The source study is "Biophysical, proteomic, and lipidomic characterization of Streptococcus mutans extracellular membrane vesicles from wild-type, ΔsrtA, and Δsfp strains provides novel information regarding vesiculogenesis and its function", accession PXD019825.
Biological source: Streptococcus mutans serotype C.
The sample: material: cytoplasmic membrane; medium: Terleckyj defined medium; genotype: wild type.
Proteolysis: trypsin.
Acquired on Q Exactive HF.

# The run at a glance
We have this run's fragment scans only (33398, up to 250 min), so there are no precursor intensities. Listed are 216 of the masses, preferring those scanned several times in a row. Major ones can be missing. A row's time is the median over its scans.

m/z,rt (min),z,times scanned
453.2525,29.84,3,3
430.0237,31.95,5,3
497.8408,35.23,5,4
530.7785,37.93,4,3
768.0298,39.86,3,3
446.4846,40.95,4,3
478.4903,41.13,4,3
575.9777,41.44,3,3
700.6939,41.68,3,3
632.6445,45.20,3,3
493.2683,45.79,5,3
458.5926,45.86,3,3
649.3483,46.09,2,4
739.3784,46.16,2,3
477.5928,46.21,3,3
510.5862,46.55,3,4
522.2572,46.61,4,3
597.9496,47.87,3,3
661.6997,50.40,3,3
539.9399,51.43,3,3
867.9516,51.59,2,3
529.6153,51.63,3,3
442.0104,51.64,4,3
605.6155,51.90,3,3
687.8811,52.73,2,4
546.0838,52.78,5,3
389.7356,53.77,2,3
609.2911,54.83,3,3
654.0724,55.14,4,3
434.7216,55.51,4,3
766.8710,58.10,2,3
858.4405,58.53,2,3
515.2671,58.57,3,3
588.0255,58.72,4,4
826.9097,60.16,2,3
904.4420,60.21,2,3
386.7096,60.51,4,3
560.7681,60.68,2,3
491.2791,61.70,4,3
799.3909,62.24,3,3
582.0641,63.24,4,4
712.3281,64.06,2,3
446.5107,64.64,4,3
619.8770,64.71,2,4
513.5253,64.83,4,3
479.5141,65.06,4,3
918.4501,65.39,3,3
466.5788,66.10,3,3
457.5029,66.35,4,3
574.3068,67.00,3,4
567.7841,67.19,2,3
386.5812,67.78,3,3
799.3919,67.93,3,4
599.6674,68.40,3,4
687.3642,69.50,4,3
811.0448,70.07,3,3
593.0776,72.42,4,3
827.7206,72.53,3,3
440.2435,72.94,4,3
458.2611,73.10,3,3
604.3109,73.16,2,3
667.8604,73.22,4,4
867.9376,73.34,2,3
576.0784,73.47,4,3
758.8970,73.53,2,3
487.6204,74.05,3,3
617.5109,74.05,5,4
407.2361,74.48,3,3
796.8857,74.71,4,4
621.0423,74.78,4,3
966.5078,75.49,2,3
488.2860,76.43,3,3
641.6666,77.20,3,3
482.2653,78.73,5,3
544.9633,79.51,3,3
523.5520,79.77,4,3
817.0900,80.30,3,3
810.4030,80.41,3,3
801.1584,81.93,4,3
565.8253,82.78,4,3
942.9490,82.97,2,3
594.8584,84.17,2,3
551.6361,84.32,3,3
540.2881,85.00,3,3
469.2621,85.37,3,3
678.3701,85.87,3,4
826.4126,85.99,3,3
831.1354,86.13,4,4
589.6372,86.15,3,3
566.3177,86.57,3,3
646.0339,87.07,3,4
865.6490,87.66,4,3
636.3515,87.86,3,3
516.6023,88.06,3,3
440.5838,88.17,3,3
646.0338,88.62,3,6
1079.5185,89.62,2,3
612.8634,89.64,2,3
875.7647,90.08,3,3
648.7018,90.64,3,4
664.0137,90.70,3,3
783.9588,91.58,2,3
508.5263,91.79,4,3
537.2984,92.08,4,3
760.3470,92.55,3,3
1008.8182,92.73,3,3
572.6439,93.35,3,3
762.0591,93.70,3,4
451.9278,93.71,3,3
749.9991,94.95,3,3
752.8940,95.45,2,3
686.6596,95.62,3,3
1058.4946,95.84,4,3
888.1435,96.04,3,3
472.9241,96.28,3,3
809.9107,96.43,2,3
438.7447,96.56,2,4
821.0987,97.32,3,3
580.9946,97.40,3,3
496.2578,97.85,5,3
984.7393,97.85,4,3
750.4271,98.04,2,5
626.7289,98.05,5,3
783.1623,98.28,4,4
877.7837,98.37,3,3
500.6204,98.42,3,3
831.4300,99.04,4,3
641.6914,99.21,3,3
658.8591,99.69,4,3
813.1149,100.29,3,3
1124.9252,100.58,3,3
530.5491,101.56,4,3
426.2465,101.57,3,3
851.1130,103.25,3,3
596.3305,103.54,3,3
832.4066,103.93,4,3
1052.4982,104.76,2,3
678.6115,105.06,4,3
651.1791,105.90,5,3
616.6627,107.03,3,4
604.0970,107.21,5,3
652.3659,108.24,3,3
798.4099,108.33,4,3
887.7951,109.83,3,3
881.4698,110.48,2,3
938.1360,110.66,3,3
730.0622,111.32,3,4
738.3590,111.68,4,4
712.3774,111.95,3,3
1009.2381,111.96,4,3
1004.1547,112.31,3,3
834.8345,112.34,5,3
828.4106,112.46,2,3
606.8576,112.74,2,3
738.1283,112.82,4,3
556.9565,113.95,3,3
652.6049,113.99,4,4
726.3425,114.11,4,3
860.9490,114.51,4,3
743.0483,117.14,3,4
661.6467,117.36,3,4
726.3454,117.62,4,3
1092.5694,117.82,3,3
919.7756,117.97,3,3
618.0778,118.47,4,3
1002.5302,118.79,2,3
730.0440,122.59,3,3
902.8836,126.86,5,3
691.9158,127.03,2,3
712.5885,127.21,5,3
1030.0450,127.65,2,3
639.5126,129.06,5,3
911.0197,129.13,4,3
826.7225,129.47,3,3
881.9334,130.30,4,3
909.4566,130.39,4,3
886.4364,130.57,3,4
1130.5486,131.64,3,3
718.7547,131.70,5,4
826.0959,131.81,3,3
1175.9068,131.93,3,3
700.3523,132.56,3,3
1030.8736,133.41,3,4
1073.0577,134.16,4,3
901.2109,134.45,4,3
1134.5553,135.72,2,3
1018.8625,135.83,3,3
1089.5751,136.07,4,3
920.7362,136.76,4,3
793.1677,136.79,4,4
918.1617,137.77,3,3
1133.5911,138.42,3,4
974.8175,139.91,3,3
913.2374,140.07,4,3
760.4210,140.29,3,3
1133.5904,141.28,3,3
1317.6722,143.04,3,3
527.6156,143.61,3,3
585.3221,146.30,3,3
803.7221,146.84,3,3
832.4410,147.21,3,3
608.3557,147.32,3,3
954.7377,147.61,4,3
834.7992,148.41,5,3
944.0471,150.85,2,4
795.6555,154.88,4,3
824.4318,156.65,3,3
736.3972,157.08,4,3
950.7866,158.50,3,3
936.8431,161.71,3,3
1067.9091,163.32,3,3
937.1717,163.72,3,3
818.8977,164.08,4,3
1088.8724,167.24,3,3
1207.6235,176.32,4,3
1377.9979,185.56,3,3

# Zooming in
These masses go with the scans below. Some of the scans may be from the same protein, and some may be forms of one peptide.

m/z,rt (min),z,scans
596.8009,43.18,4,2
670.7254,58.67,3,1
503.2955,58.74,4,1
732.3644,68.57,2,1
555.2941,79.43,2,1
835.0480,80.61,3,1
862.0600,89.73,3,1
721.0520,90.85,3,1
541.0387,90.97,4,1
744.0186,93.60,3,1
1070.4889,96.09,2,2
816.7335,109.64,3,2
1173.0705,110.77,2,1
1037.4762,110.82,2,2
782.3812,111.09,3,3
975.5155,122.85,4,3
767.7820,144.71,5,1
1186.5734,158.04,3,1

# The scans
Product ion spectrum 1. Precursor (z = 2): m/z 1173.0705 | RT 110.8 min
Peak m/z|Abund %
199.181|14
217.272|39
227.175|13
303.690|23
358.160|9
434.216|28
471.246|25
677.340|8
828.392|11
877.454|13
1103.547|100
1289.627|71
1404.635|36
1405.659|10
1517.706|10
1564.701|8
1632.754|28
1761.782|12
Sequences that fit:
1. LLEDLEDLDWPESIKDMQR (0.99)
Source protein: Leucine--tRNA ligase (leuS, Q8DS85)
Peak assignments: 199.181 a2; 227.175 b2; 358.160 internal LED; 434.216 y3; 471.246 b4; 677.340 y5; 828.392 b7; 877.454 y7; 1103.547 y9; 1289.627 y10; 1404.635 y11; 1632.754 y13; 1761.782 y14

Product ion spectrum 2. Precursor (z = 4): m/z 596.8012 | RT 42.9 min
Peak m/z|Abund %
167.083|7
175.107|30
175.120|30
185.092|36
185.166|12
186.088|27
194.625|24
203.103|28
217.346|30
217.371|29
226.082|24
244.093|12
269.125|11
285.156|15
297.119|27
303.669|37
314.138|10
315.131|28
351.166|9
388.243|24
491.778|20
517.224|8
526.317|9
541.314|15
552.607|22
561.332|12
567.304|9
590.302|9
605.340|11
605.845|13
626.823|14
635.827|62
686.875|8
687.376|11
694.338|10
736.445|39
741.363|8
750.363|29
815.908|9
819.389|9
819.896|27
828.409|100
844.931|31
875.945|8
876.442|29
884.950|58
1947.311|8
Sequences that fit:
1. TTENAVIGVNDHTLVTESDGRR (0.90)
Source protein: Nucleoside triphosphate/diphosphate phosphatase (SMU_1781, Q8DSK1)
Peak assignments: 175.107 a2; 175.120 y1; 185.092 b2-H2O; 186.088 internal NA; 194.625 y3++; 203.103 b2; 226.082 internal EN-H2O; 244.093 internal EN; 285.156 internal NAV; 297.119 internal ENA-H2O; 314.138 b3-H2O; 315.131 internal ENA; 351.166 y6-H2O++; 388.243 y3; 517.224 b5; 552.607 y15+++; 567.304 y10++; 590.302 y5; 626.823 y11-H2O++; 635.827 y11++; 741.363 y13-H2O++; 750.363 y13++; 819.896 y15-NH3++; 828.409 y15++; 875.945 y16-H2O++; 876.442 y16-NH3++; 884.950 y16++

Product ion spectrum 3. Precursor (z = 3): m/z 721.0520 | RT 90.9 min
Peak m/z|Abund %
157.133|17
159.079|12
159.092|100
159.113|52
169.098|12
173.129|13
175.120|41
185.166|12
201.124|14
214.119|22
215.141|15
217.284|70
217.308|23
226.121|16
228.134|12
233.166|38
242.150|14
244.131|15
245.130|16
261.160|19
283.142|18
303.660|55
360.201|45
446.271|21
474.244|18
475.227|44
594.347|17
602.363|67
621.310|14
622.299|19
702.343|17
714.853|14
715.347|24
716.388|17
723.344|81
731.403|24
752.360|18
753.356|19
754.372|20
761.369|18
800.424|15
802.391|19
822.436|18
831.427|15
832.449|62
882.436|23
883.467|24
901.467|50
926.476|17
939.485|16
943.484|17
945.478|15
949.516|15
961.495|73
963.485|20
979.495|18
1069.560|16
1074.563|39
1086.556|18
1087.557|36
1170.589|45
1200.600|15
Sequences that fit:
1. AAAIDKMVTWLETEGVGNKK (0.90)
Source protein: Leucine--tRNA ligase (leuS, Q8DS85)
Peak assignments: 159.092 Imm-W; 214.119 b3; 446.271 y4; 602.363 y6; 731.403 y7; 800.424 b8; 832.449 y8; 883.467 b9-H2O; 901.467 b9; 943.484 y9-H2O; 961.495 y9; 1069.560 b10-H2O; 1074.563 y10; 1087.557 b10

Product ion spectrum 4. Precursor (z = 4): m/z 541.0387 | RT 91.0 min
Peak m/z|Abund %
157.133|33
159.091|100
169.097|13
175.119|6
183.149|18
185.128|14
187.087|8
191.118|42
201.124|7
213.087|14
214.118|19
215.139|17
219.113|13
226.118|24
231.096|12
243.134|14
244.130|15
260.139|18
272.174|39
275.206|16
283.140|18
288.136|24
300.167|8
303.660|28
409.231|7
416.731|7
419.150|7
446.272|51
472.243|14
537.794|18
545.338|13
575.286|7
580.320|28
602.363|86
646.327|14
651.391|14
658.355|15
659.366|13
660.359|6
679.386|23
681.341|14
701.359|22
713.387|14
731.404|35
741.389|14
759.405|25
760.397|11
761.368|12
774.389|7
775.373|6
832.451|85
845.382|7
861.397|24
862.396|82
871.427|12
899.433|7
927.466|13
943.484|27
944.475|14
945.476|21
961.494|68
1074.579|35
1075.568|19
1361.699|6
Same neutral mass as scan 3, at another charge and at about the same time. Recurring here: that scan's b3, y4, y6, y7, y8, y9 and y10.
Sequences that fit:
1. AAAIDKMVTWLETEGVGNKK (0.99)
Source protein: Leucine--tRNA ligase (leuS, Q8DS85)
Peak assignments: 157.133 internal AI-CO; 159.091 Imm-W; 185.128 internal AI; 201.124 internal VT; 213.087 internal ET-H2O; 214.118 b3; 215.139 internal LE-CO; 231.096 internal ET; 243.134 internal LE; 244.130 internal DK; 260.139 internal TW-CO; 275.206 y2; 288.136 internal TW; 300.167 internal GNK; 416.731 y8++; 446.272 y4; 472.243 y9-H2O++; 537.794 y10++; 545.338 y5; 602.363 y6; 701.359 b7; 713.387 y7-H2O; 731.404 y7; 832.451 y8; 943.484 y9-H2O; 944.475 y9-NH3; 961.494 y9; 1074.579 y10; 1361.699 y12

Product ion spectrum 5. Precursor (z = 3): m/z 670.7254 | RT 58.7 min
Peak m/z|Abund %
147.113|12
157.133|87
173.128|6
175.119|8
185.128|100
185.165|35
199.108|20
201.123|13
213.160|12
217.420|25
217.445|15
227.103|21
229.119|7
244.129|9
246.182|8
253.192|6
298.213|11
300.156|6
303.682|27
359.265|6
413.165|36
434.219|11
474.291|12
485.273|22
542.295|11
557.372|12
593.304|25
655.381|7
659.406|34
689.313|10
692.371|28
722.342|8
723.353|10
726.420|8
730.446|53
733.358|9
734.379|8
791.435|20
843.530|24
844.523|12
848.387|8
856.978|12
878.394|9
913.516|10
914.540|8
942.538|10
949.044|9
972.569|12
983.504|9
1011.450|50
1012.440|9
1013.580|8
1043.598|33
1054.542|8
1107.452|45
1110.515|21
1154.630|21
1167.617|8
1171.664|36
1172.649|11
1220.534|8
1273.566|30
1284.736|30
Sequences that fit:
1. IALANDKIQAEIAGKDIVK (0.99)
Source protein: a variant or close relative of Leucine--tRNA ligase (leuS, Q8DS85)
Peak assignments: 147.113 y1; 157.133 a2; 185.128 b2; 201.123 internal DI-CO; 229.119 internal DI; 244.129 internal DK; 246.182 y2; 298.213 b3; 359.265 y3; 474.291 y4; 485.273 internal DKIQ; 659.406 y6; 726.420 b7; 730.446 y7; 843.530 y8; 856.978 y16++; 913.516 y17++; 949.044 y18++; 972.569 y9; 1043.598 y10; 1154.630 y11-NH3; 1167.617 b11; 1171.664 y11; 1284.736 y12
Further peaks fit a co-eluting peptide: VLPEADIYVYDNNSKDR, charge 3, m/z 671.00; its peaks: 175.119 y1; 213.160 b2; 733.358 y6; 848.387 y7; 1011.450 y8; 1110.515 y9

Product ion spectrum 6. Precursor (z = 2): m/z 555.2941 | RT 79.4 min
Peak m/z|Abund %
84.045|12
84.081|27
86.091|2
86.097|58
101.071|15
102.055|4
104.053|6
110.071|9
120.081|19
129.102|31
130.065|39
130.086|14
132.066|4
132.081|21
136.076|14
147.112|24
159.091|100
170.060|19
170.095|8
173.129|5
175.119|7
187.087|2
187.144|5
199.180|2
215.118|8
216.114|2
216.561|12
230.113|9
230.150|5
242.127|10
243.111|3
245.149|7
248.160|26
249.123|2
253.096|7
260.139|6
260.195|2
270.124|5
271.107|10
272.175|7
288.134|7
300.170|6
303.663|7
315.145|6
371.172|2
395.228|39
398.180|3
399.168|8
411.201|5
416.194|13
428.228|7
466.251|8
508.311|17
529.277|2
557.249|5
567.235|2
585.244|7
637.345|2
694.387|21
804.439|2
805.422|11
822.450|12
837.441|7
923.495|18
Sequences that fit:
1. WTQWIFTK (0.99)
Source protein: Leucine--tRNA ligase (leuS, Q8DS85)
Peak assignments: 84.045 Imm-Q-NH3; 84.081 Imm-K-NH3; 86.097 Imm-L/I; 101.071 Imm-Q; 120.081 Imm-F; 129.102 y1-H2O; 130.086 y1-NH3; 147.112 y1; 159.091 Imm-W; 230.113 internal TQ; 230.150 y2-H2O; 248.160 y2; 249.123 internal FT; 260.139 a2; 270.124 b2-H2O; 272.175 internal WI-CO; 288.134 b2; 300.170 internal WI; 315.145 internal QW; 395.228 y3; 398.180 b3-H2O; 399.168 b3-NH3; 416.194 b3; 428.228 internal QWI; 508.311 y4; 529.277 internal TQWI; 585.244 b4-NH3; 694.387 y5; 804.439 y6-H2O; 805.422 y6-NH3; 822.450 y6; 923.495 y7

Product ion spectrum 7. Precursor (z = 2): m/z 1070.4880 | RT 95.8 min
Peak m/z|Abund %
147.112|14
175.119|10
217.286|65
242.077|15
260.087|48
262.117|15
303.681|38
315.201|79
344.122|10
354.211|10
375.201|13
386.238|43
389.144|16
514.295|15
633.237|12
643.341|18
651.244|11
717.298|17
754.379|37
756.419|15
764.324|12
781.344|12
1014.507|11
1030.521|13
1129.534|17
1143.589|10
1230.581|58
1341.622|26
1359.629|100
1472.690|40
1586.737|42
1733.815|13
Sequences that fit:
1. DGSFFNIETDEELEQAPAK (0.99)
Source protein: Leucine--tRNA ligase (leuS, Q8DS85)
Peak assignments: 147.112 y1; 242.077 b3-H2O; 260.087 b3; 262.117 internal FN; 315.201 y3; 375.201 internal FNI; 386.238 y4; 389.144 b4-H2O; 514.295 y5; 643.341 y6; 651.244 b6-NH3; 756.419 y7; 764.324 b7-NH3; 781.344 b7; 1014.507 y9; 1129.534 y10; 1230.581 y11; 1341.622 y12-H2O; 1359.629 y12; 1472.690 y13; 1586.737 y14; 1733.815 y15

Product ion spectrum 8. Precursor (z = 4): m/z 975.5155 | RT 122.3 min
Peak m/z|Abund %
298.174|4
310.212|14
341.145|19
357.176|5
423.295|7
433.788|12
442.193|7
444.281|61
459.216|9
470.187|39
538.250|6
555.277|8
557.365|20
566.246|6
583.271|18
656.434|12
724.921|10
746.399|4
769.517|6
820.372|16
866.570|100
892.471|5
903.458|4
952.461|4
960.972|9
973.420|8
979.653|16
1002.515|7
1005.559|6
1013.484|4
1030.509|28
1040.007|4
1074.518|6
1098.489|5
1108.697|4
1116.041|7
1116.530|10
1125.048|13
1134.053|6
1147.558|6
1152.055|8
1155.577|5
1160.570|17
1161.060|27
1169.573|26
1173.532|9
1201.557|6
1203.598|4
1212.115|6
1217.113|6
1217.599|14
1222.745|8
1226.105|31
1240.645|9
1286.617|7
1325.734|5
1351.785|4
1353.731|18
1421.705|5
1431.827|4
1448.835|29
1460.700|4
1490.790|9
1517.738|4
Sequences that fit:
1. QRYWGEPIPIIHWEDGTSTALPENELPLVLPVTK (0.99)
Source protein: Leucine--tRNA ligase (leuS, Q8DS85)
Peak assignments: 298.174 internal PVT; 310.212 internal PLV; 341.145 internal PEN; 357.176 internal NEL; 423.295 internal LPLV; 433.788 y8++; 444.281 y4; 459.216 b7++; 470.187 internal PENE; 555.277 b9-H2O++; 557.365 y5; 583.271 internal PENEL; 656.434 y6; 724.921 y13++; 769.517 y7; 820.372 b6; 866.570 y8; 903.458 b14++; 952.461 b15-NH3++; 960.972 b15++; 979.653 y9; 1002.515 a8; 1013.484 b8-NH3; 1030.509 b8; 1040.007 b17++; 1074.518 b18-H2O++; 1108.697 y10; 1125.048 b19-H2O++; 1134.053 b19++; 1160.570 b20-H2O++; 1161.060 b20-NH3++; 1169.573 b20++; 1217.599 b21-NH3++; 1222.745 y11; 1226.105 b21++; 1240.645 b10; 1325.734 a11; 1351.785 y12; 1353.731 b11; 1448.835 y13; 1460.700 b25++; 1490.790 b12

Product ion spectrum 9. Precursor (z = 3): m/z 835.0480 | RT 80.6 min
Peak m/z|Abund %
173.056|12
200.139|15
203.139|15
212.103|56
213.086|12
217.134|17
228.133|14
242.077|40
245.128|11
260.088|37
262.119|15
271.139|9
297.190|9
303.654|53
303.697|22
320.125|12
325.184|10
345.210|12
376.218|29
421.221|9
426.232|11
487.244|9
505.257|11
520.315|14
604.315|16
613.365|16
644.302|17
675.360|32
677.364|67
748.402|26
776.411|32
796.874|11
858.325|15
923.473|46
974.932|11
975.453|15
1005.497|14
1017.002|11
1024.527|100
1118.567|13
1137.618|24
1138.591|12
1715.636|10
Sequences that fit:
1. DGSFFN(+0.98)IETDEELEQAPAKM(+15.99)SK (0.60)
2. DGSFFNIETDEELEQAPAKM(+15.99)SK at M+1 (0.30)
Either deamidation, or the instrument picked a heavier isotope.
Source protein: Leucine--tRNA ligase (leuS, Q8DS85)
Peak assignments (top candidate): 173.056 b2; 242.077 b3-H2O; 260.088 b3; 297.190 internal PAK; 613.365 y6-CH4SO; 677.364 y6; 748.402 y7; 796.874 y14++; 975.453 y17++; 1005.497 y9

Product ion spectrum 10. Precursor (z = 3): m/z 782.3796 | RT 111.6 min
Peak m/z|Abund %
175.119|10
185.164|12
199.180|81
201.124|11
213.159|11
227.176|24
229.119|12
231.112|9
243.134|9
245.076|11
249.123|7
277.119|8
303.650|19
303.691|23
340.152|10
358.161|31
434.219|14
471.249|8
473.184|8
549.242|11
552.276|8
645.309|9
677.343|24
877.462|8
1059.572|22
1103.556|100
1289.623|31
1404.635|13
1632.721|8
The same neutral mass as scan 1, at another charge. Recurring here: that scan's b2, b4, y3, y5, y7, y9, y10 and y11.
Sequences that fit:
1. LLEDLEDLDWPESIKDMQR (0.99)
Source protein: Leucine--tRNA ligase (leuS, Q8DS85)
Peak assignments: 175.119 y1; 199.180 a2; 201.124 internal SI; 227.176 b2; 229.119 internal DL; 243.134 internal LE; 245.076 internal ED; 340.152 internal LED-H2O; 358.161 internal LED; 434.219 y3; 471.249 b4; 549.242 y4; 552.276 y9++; 645.309 y10++; 677.343 y5; 877.462 y7; 1103.556 y9; 1289.623 y10; 1404.635 y11

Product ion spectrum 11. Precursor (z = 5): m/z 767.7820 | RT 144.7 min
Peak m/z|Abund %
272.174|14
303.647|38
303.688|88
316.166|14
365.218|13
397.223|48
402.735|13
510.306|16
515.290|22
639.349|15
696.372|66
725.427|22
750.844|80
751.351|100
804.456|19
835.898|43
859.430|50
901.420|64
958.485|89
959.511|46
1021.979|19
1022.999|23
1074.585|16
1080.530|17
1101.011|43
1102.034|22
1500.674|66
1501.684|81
Sequences that fit:
1. EIPIWIADYVLASYGTGAIMAVPAHDERDWEFAK (0.60)
2. something else (0.40)
Source protein: Leucine--tRNA ligase (leuS, Q8DS85), if the peptide is right
Peak assignments: 316.166 internal AIM; 365.218 y3; 397.223 internal PIW; 510.306 internal IPIW; 639.349 b5; 696.372 internal PIWIAD; 750.844 y12++; 751.351 y12++ iso1; 835.898 y14++; 901.420 y15++; 1021.979 y18++; 1101.011 y20++; 1500.674 y12; 1501.684 y12 iso1

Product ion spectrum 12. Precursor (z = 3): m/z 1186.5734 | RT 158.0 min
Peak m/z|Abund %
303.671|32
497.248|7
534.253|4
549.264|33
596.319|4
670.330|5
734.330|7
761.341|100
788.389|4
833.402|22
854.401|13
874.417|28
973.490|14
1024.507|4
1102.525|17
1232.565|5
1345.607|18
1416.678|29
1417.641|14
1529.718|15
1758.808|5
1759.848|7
Sequences that fit:
1. GLAYEAEVPVNWVEELGTAIANEEVLPDGTSER (0.90)
Source protein: Leucine--tRNA ligase (leuS, Q8DS85)
Peak assignments: 497.248 internal PVNW; 534.253 b5; 549.264 y5; 596.319 internal PVNWV; 734.330 b7; 761.341 y7; 833.402 b8; 874.417 y8; 973.490 y9; 1102.525 y10; 1345.607 y12; 1416.678 y13; 1529.718 y14; 1758.808 y17

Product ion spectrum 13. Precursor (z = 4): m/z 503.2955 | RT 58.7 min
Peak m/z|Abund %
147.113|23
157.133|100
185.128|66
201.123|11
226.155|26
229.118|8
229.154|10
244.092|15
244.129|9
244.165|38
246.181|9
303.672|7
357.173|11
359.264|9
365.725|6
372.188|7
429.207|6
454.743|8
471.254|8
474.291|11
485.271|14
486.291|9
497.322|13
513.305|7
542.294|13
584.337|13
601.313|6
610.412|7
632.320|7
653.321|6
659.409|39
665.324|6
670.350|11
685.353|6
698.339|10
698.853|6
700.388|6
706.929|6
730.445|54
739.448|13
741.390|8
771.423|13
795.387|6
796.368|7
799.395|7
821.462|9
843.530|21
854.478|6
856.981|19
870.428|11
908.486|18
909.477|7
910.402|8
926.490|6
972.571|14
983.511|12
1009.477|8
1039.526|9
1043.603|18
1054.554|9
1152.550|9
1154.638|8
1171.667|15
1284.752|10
The same neutral mass as scan 5, in a different charge state and at about the same time. Recurring here: that scan's y6, y7, y8, y9, y10, y11, y12 and y16++.
Sequences that fit:
1. IALANDKIQAEIAGKDIVK (0.99)
Source protein: a variant or close relative of Leucine--tRNA ligase (leuS, Q8DS85)
Peak assignments: 147.113 y1; 157.133 a2; 185.128 b2; 201.123 internal DI-CO; 229.118 internal DI; 229.154 y2-NH3; 244.129 internal DK; 246.181 y2; 359.264 y3; 365.725 y7++; 372.188 internal AGKD; 429.207 internal ANDK; 471.254 internal NDKI; 474.291 y4; 485.271 internal DKIQ; 513.305 y10-H2O++; 659.409 y6; 706.929 y13++; 730.445 y7; 821.462 y15++; 843.530 y8; 856.981 y16++; 972.571 y9; 1043.603 y10; 1154.638 y11-NH3; 1171.667 y11; 1284.752 y12

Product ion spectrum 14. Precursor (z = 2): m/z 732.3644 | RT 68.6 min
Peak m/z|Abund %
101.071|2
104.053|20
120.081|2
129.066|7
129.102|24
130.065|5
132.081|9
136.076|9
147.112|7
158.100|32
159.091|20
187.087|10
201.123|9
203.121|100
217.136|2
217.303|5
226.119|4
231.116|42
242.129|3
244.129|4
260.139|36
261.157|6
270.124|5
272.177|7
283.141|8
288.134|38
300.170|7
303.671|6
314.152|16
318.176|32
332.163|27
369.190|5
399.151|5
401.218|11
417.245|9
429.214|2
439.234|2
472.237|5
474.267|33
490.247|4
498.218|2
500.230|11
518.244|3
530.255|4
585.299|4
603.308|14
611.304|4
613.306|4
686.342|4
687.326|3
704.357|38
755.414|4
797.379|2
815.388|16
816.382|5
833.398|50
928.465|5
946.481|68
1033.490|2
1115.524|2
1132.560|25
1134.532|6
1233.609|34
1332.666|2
Sequences that fit:
1. MVTWLETEGVGNK (0.99)
Source protein: Leucine--tRNA ligase (leuS, Q8DS85)
Peak assignments: 104.053 Imm-M; 129.102 y1-H2O; 147.112 y1; 159.091 Imm-W; 201.123 internal VT; 203.121 a2; 231.116 b2; 244.129 y2-NH3; 260.139 internal TW-CO; 261.157 y2; 270.124 internal TW-H2O; 272.177 internal WL-CO; 288.134 internal TW; 300.170 internal WL; 314.152 b3-H2O; 318.176 y3; 332.163 b3; 401.218 internal TWL; 417.245 y4; 429.214 internal WLE; 474.267 y5; 490.247 a4; 500.230 b4-H2O; 518.244 b4; 585.299 y6-H2O; 603.308 y6; 686.342 y7-H2O; 687.326 y7-NH3; 704.357 y7; 815.388 y8-H2O; 833.398 y8; 928.465 y9-H2O; 946.481 y9; 1132.560 y10; 1233.609 y11; 1332.666 y12

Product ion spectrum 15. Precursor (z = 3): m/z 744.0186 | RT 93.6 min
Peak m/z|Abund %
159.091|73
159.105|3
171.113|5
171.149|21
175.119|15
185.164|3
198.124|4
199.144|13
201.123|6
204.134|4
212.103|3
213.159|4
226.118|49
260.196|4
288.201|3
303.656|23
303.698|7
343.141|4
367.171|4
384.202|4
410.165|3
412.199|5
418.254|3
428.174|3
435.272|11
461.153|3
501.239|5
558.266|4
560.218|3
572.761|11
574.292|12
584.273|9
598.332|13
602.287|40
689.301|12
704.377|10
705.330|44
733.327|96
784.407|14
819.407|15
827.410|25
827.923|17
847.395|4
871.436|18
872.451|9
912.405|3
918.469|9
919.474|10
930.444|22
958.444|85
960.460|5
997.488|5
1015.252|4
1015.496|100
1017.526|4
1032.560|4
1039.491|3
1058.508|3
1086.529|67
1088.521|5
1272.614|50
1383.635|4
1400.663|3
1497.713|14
Sequences that fit:
1. RETNTMPQWAGSSWYFLR (0.99)
Source protein: Leucine--tRNA ligase (leuS, Q8DS85)
Peak assignments: 159.091 Imm-W; 175.119 y1; 198.124 internal PQ-CO; 226.118 internal PQ; 288.201 y2; 367.171 b6++; 384.202 y5-NH3++; 412.199 internal PQW; 435.272 y3; 501.239 b4; 572.761 b9++; 574.292 a5; 584.273 b5-H2O; 598.332 y4; 602.287 b5; 705.330 a6; 733.327 b6; 784.407 y5; 871.436 y6; 930.444 a8; 958.444 b8; 997.488 y8-H2O; 1015.496 y8; 1086.529 y9; 1272.614 y10; 1383.635 y11-NH3; 1400.663 y11; 1497.713 y12

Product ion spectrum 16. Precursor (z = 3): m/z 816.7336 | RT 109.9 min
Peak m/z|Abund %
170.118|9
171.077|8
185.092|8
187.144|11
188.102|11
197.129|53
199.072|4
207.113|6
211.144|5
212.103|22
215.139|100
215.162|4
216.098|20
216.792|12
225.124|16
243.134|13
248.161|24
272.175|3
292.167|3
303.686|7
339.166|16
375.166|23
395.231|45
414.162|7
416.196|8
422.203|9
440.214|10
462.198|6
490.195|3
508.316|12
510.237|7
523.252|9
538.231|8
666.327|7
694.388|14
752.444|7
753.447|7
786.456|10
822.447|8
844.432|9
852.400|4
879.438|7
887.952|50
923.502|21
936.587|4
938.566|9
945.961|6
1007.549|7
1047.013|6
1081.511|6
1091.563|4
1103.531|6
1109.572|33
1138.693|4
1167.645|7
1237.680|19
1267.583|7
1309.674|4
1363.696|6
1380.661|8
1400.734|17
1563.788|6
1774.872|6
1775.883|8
Against scan 6, this peptide measures about 1338.61 Da heavier. Recurring here: that scan's y2, y3, y4, y5, y6 and y7.
Sequences that fit:
1. EINTTDPNYYKWTQWIFTK (0.99)
Source protein: Leucine--tRNA ligase (leuS, Q8DS85)
Peak assignments: 188.102 internal NT-CO; 212.103 internal PN; 215.139 a2; 216.098 internal NT; 225.124 b2-H2O; 243.134 b2; 248.161 y2; 292.167 internal YK; 339.166 b3-H2O; 375.166 internal PNY; 395.231 y3; 440.214 b4-H2O; 490.195 internal DPNY; 508.316 y4; 538.231 internal PNYY; 666.327 internal PNYYK; 694.388 y5; 822.447 y6; 852.400 internal PNYYKW; 879.438 y13-NH3++; 887.952 y13++; 923.502 y7; 1091.563 y8-H2O; 1103.531 y17++; 1109.572 y8; 1237.680 y9; 1400.734 y10; 1563.788 y11; 1774.872 y13; 1775.883 y13 iso1

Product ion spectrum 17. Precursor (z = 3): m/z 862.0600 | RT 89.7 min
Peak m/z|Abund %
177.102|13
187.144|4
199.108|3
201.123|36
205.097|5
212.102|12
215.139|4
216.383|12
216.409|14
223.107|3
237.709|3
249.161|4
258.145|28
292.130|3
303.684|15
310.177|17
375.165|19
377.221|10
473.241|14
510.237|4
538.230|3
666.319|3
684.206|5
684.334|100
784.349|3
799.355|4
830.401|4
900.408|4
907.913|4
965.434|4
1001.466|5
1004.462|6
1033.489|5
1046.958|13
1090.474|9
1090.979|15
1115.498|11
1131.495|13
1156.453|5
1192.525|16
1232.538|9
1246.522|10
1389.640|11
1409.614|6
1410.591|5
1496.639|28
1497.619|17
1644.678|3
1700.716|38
Sequences that fit:
1. SLGFSYDWDREINTTDPNYYK (0.99)
Source protein: Leucine--tRNA ligase (leuS, Q8DS85)
Peak assignments: 177.102 internal GF-CO; 201.123 b2; 205.097 internal GF; 212.102 internal PN; 258.145 b3; 292.130 internal GFS; 310.177 y2; 375.165 internal PNY; 473.241 y3; 538.230 internal PNYY; 684.334 y5; 799.355 y6; 900.408 y7; 907.913 y14++; 965.434 y15++; 1001.466 y8; 1046.958 y16++; 1090.474 y17++; 1090.979 y17++ iso1; 1115.498 y9; 1192.525 y19++

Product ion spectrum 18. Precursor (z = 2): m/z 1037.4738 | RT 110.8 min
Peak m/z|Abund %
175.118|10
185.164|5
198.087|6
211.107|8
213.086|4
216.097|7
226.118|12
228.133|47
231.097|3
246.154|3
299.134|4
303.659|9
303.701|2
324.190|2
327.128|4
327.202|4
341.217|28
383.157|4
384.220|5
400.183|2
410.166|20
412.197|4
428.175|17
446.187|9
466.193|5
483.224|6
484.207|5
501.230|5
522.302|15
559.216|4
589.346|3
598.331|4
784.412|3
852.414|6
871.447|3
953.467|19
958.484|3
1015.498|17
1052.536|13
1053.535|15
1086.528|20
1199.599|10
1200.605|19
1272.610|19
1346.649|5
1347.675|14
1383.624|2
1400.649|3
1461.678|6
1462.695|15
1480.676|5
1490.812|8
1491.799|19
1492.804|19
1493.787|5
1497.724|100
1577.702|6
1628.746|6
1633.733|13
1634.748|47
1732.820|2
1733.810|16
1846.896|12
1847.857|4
Against scan 15, this peptide measures about 156.10 Da lighter. Recurring here: scan 15's y1, y4, y5, y6, y8, y9, y10 and y12. Moved by the same mass: scan 15's b5 to 446.187 (b4 here).
Sequences that fit:
1. ETNTMPQWAGSSWYFLR (0.99)
Source protein: Leucine--tRNA ligase (leuS, Q8DS85)
Peak assignments: 175.118 y1; 198.087 internal AGS-H2O; 213.086 b2-H2O; 216.097 internal AGS; 231.097 b2; 327.128 b3-H2O; 412.197 internal PQW; 428.175 b4-H2O; 446.187 b4; 559.216 b5-H2O; 598.331 y4; 784.412 y5; 871.447 y6; 958.484 y7; 1015.498 y8; 1086.528 y9; 1272.610 y10; 1497.724 y12; 1628.746 y13
Further peaks fit a co-eluting peptide: VQLVGDDFFVTNTDYLAR, charge 2, m/z 1037.02; its peaks: 228.133 b2; 246.154 y2; 341.217 b3; 522.302 y4; 852.414 y7; 953.467 y8; 1052.536 y9; 1199.599 y10; 1732.820 y15

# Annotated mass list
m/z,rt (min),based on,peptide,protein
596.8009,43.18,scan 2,TTENAVIGVNDHTLVTESDGRR,SMU_1781
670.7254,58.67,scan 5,IALANDKIQAEIAGKDIVK,a variant or close relative of leuS
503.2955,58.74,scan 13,IALANDKIQAEIAGKDIVK,a variant or close relative of leuS
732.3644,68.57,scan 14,MVTWLETEGVGNK,leuS
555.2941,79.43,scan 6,WTQWIFTK,leuS
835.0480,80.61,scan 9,DGSFFN(+0.98)IETDEELEQAPAKM(+15.99)SK (uncertain),leuS
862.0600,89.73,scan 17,SLGFSYDWDREINTTDPNYYK,leuS
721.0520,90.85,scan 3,AAAIDKMVTWLETEGVGNKK,leuS
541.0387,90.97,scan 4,AAAIDKMVTWLETEGVGNKK,leuS
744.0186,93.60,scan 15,RETNTMPQWAGSSWYFLR,leuS
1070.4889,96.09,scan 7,DGSFFNIETDEELEQAPAK,leuS
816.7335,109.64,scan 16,EINTTDPNYYKWTQWIFTK,leuS
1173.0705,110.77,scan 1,LLEDLEDLDWPESIKDMQR,leuS
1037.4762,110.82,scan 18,ETNTMPQWAGSSWYFLR,leuS
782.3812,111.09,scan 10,LLEDLEDLDWPESIKDMQR,leuS
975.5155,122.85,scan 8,QRYWGEPIPIIHWEDGTSTALPENELPLVLPVTK,leuS
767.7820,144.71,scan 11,EIPIWIADYVLASYGTGAIMAVPAHDERDWEFAK (uncertain),"leuS, if the peptide is right"
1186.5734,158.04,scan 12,GLAYEAEVPVNWVEELGTAIANEEVLPDGTSER,leuS

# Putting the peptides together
- Scans 1, 3, 4, 5, 6, 7, 8, 9, 10, 12, 13, 14, 15, 16, 17 and 18: 13 peptides of Leucine--tRNA ligase (leuS, Q8DS85) or of its close relatives. Scan 11 may belong here too.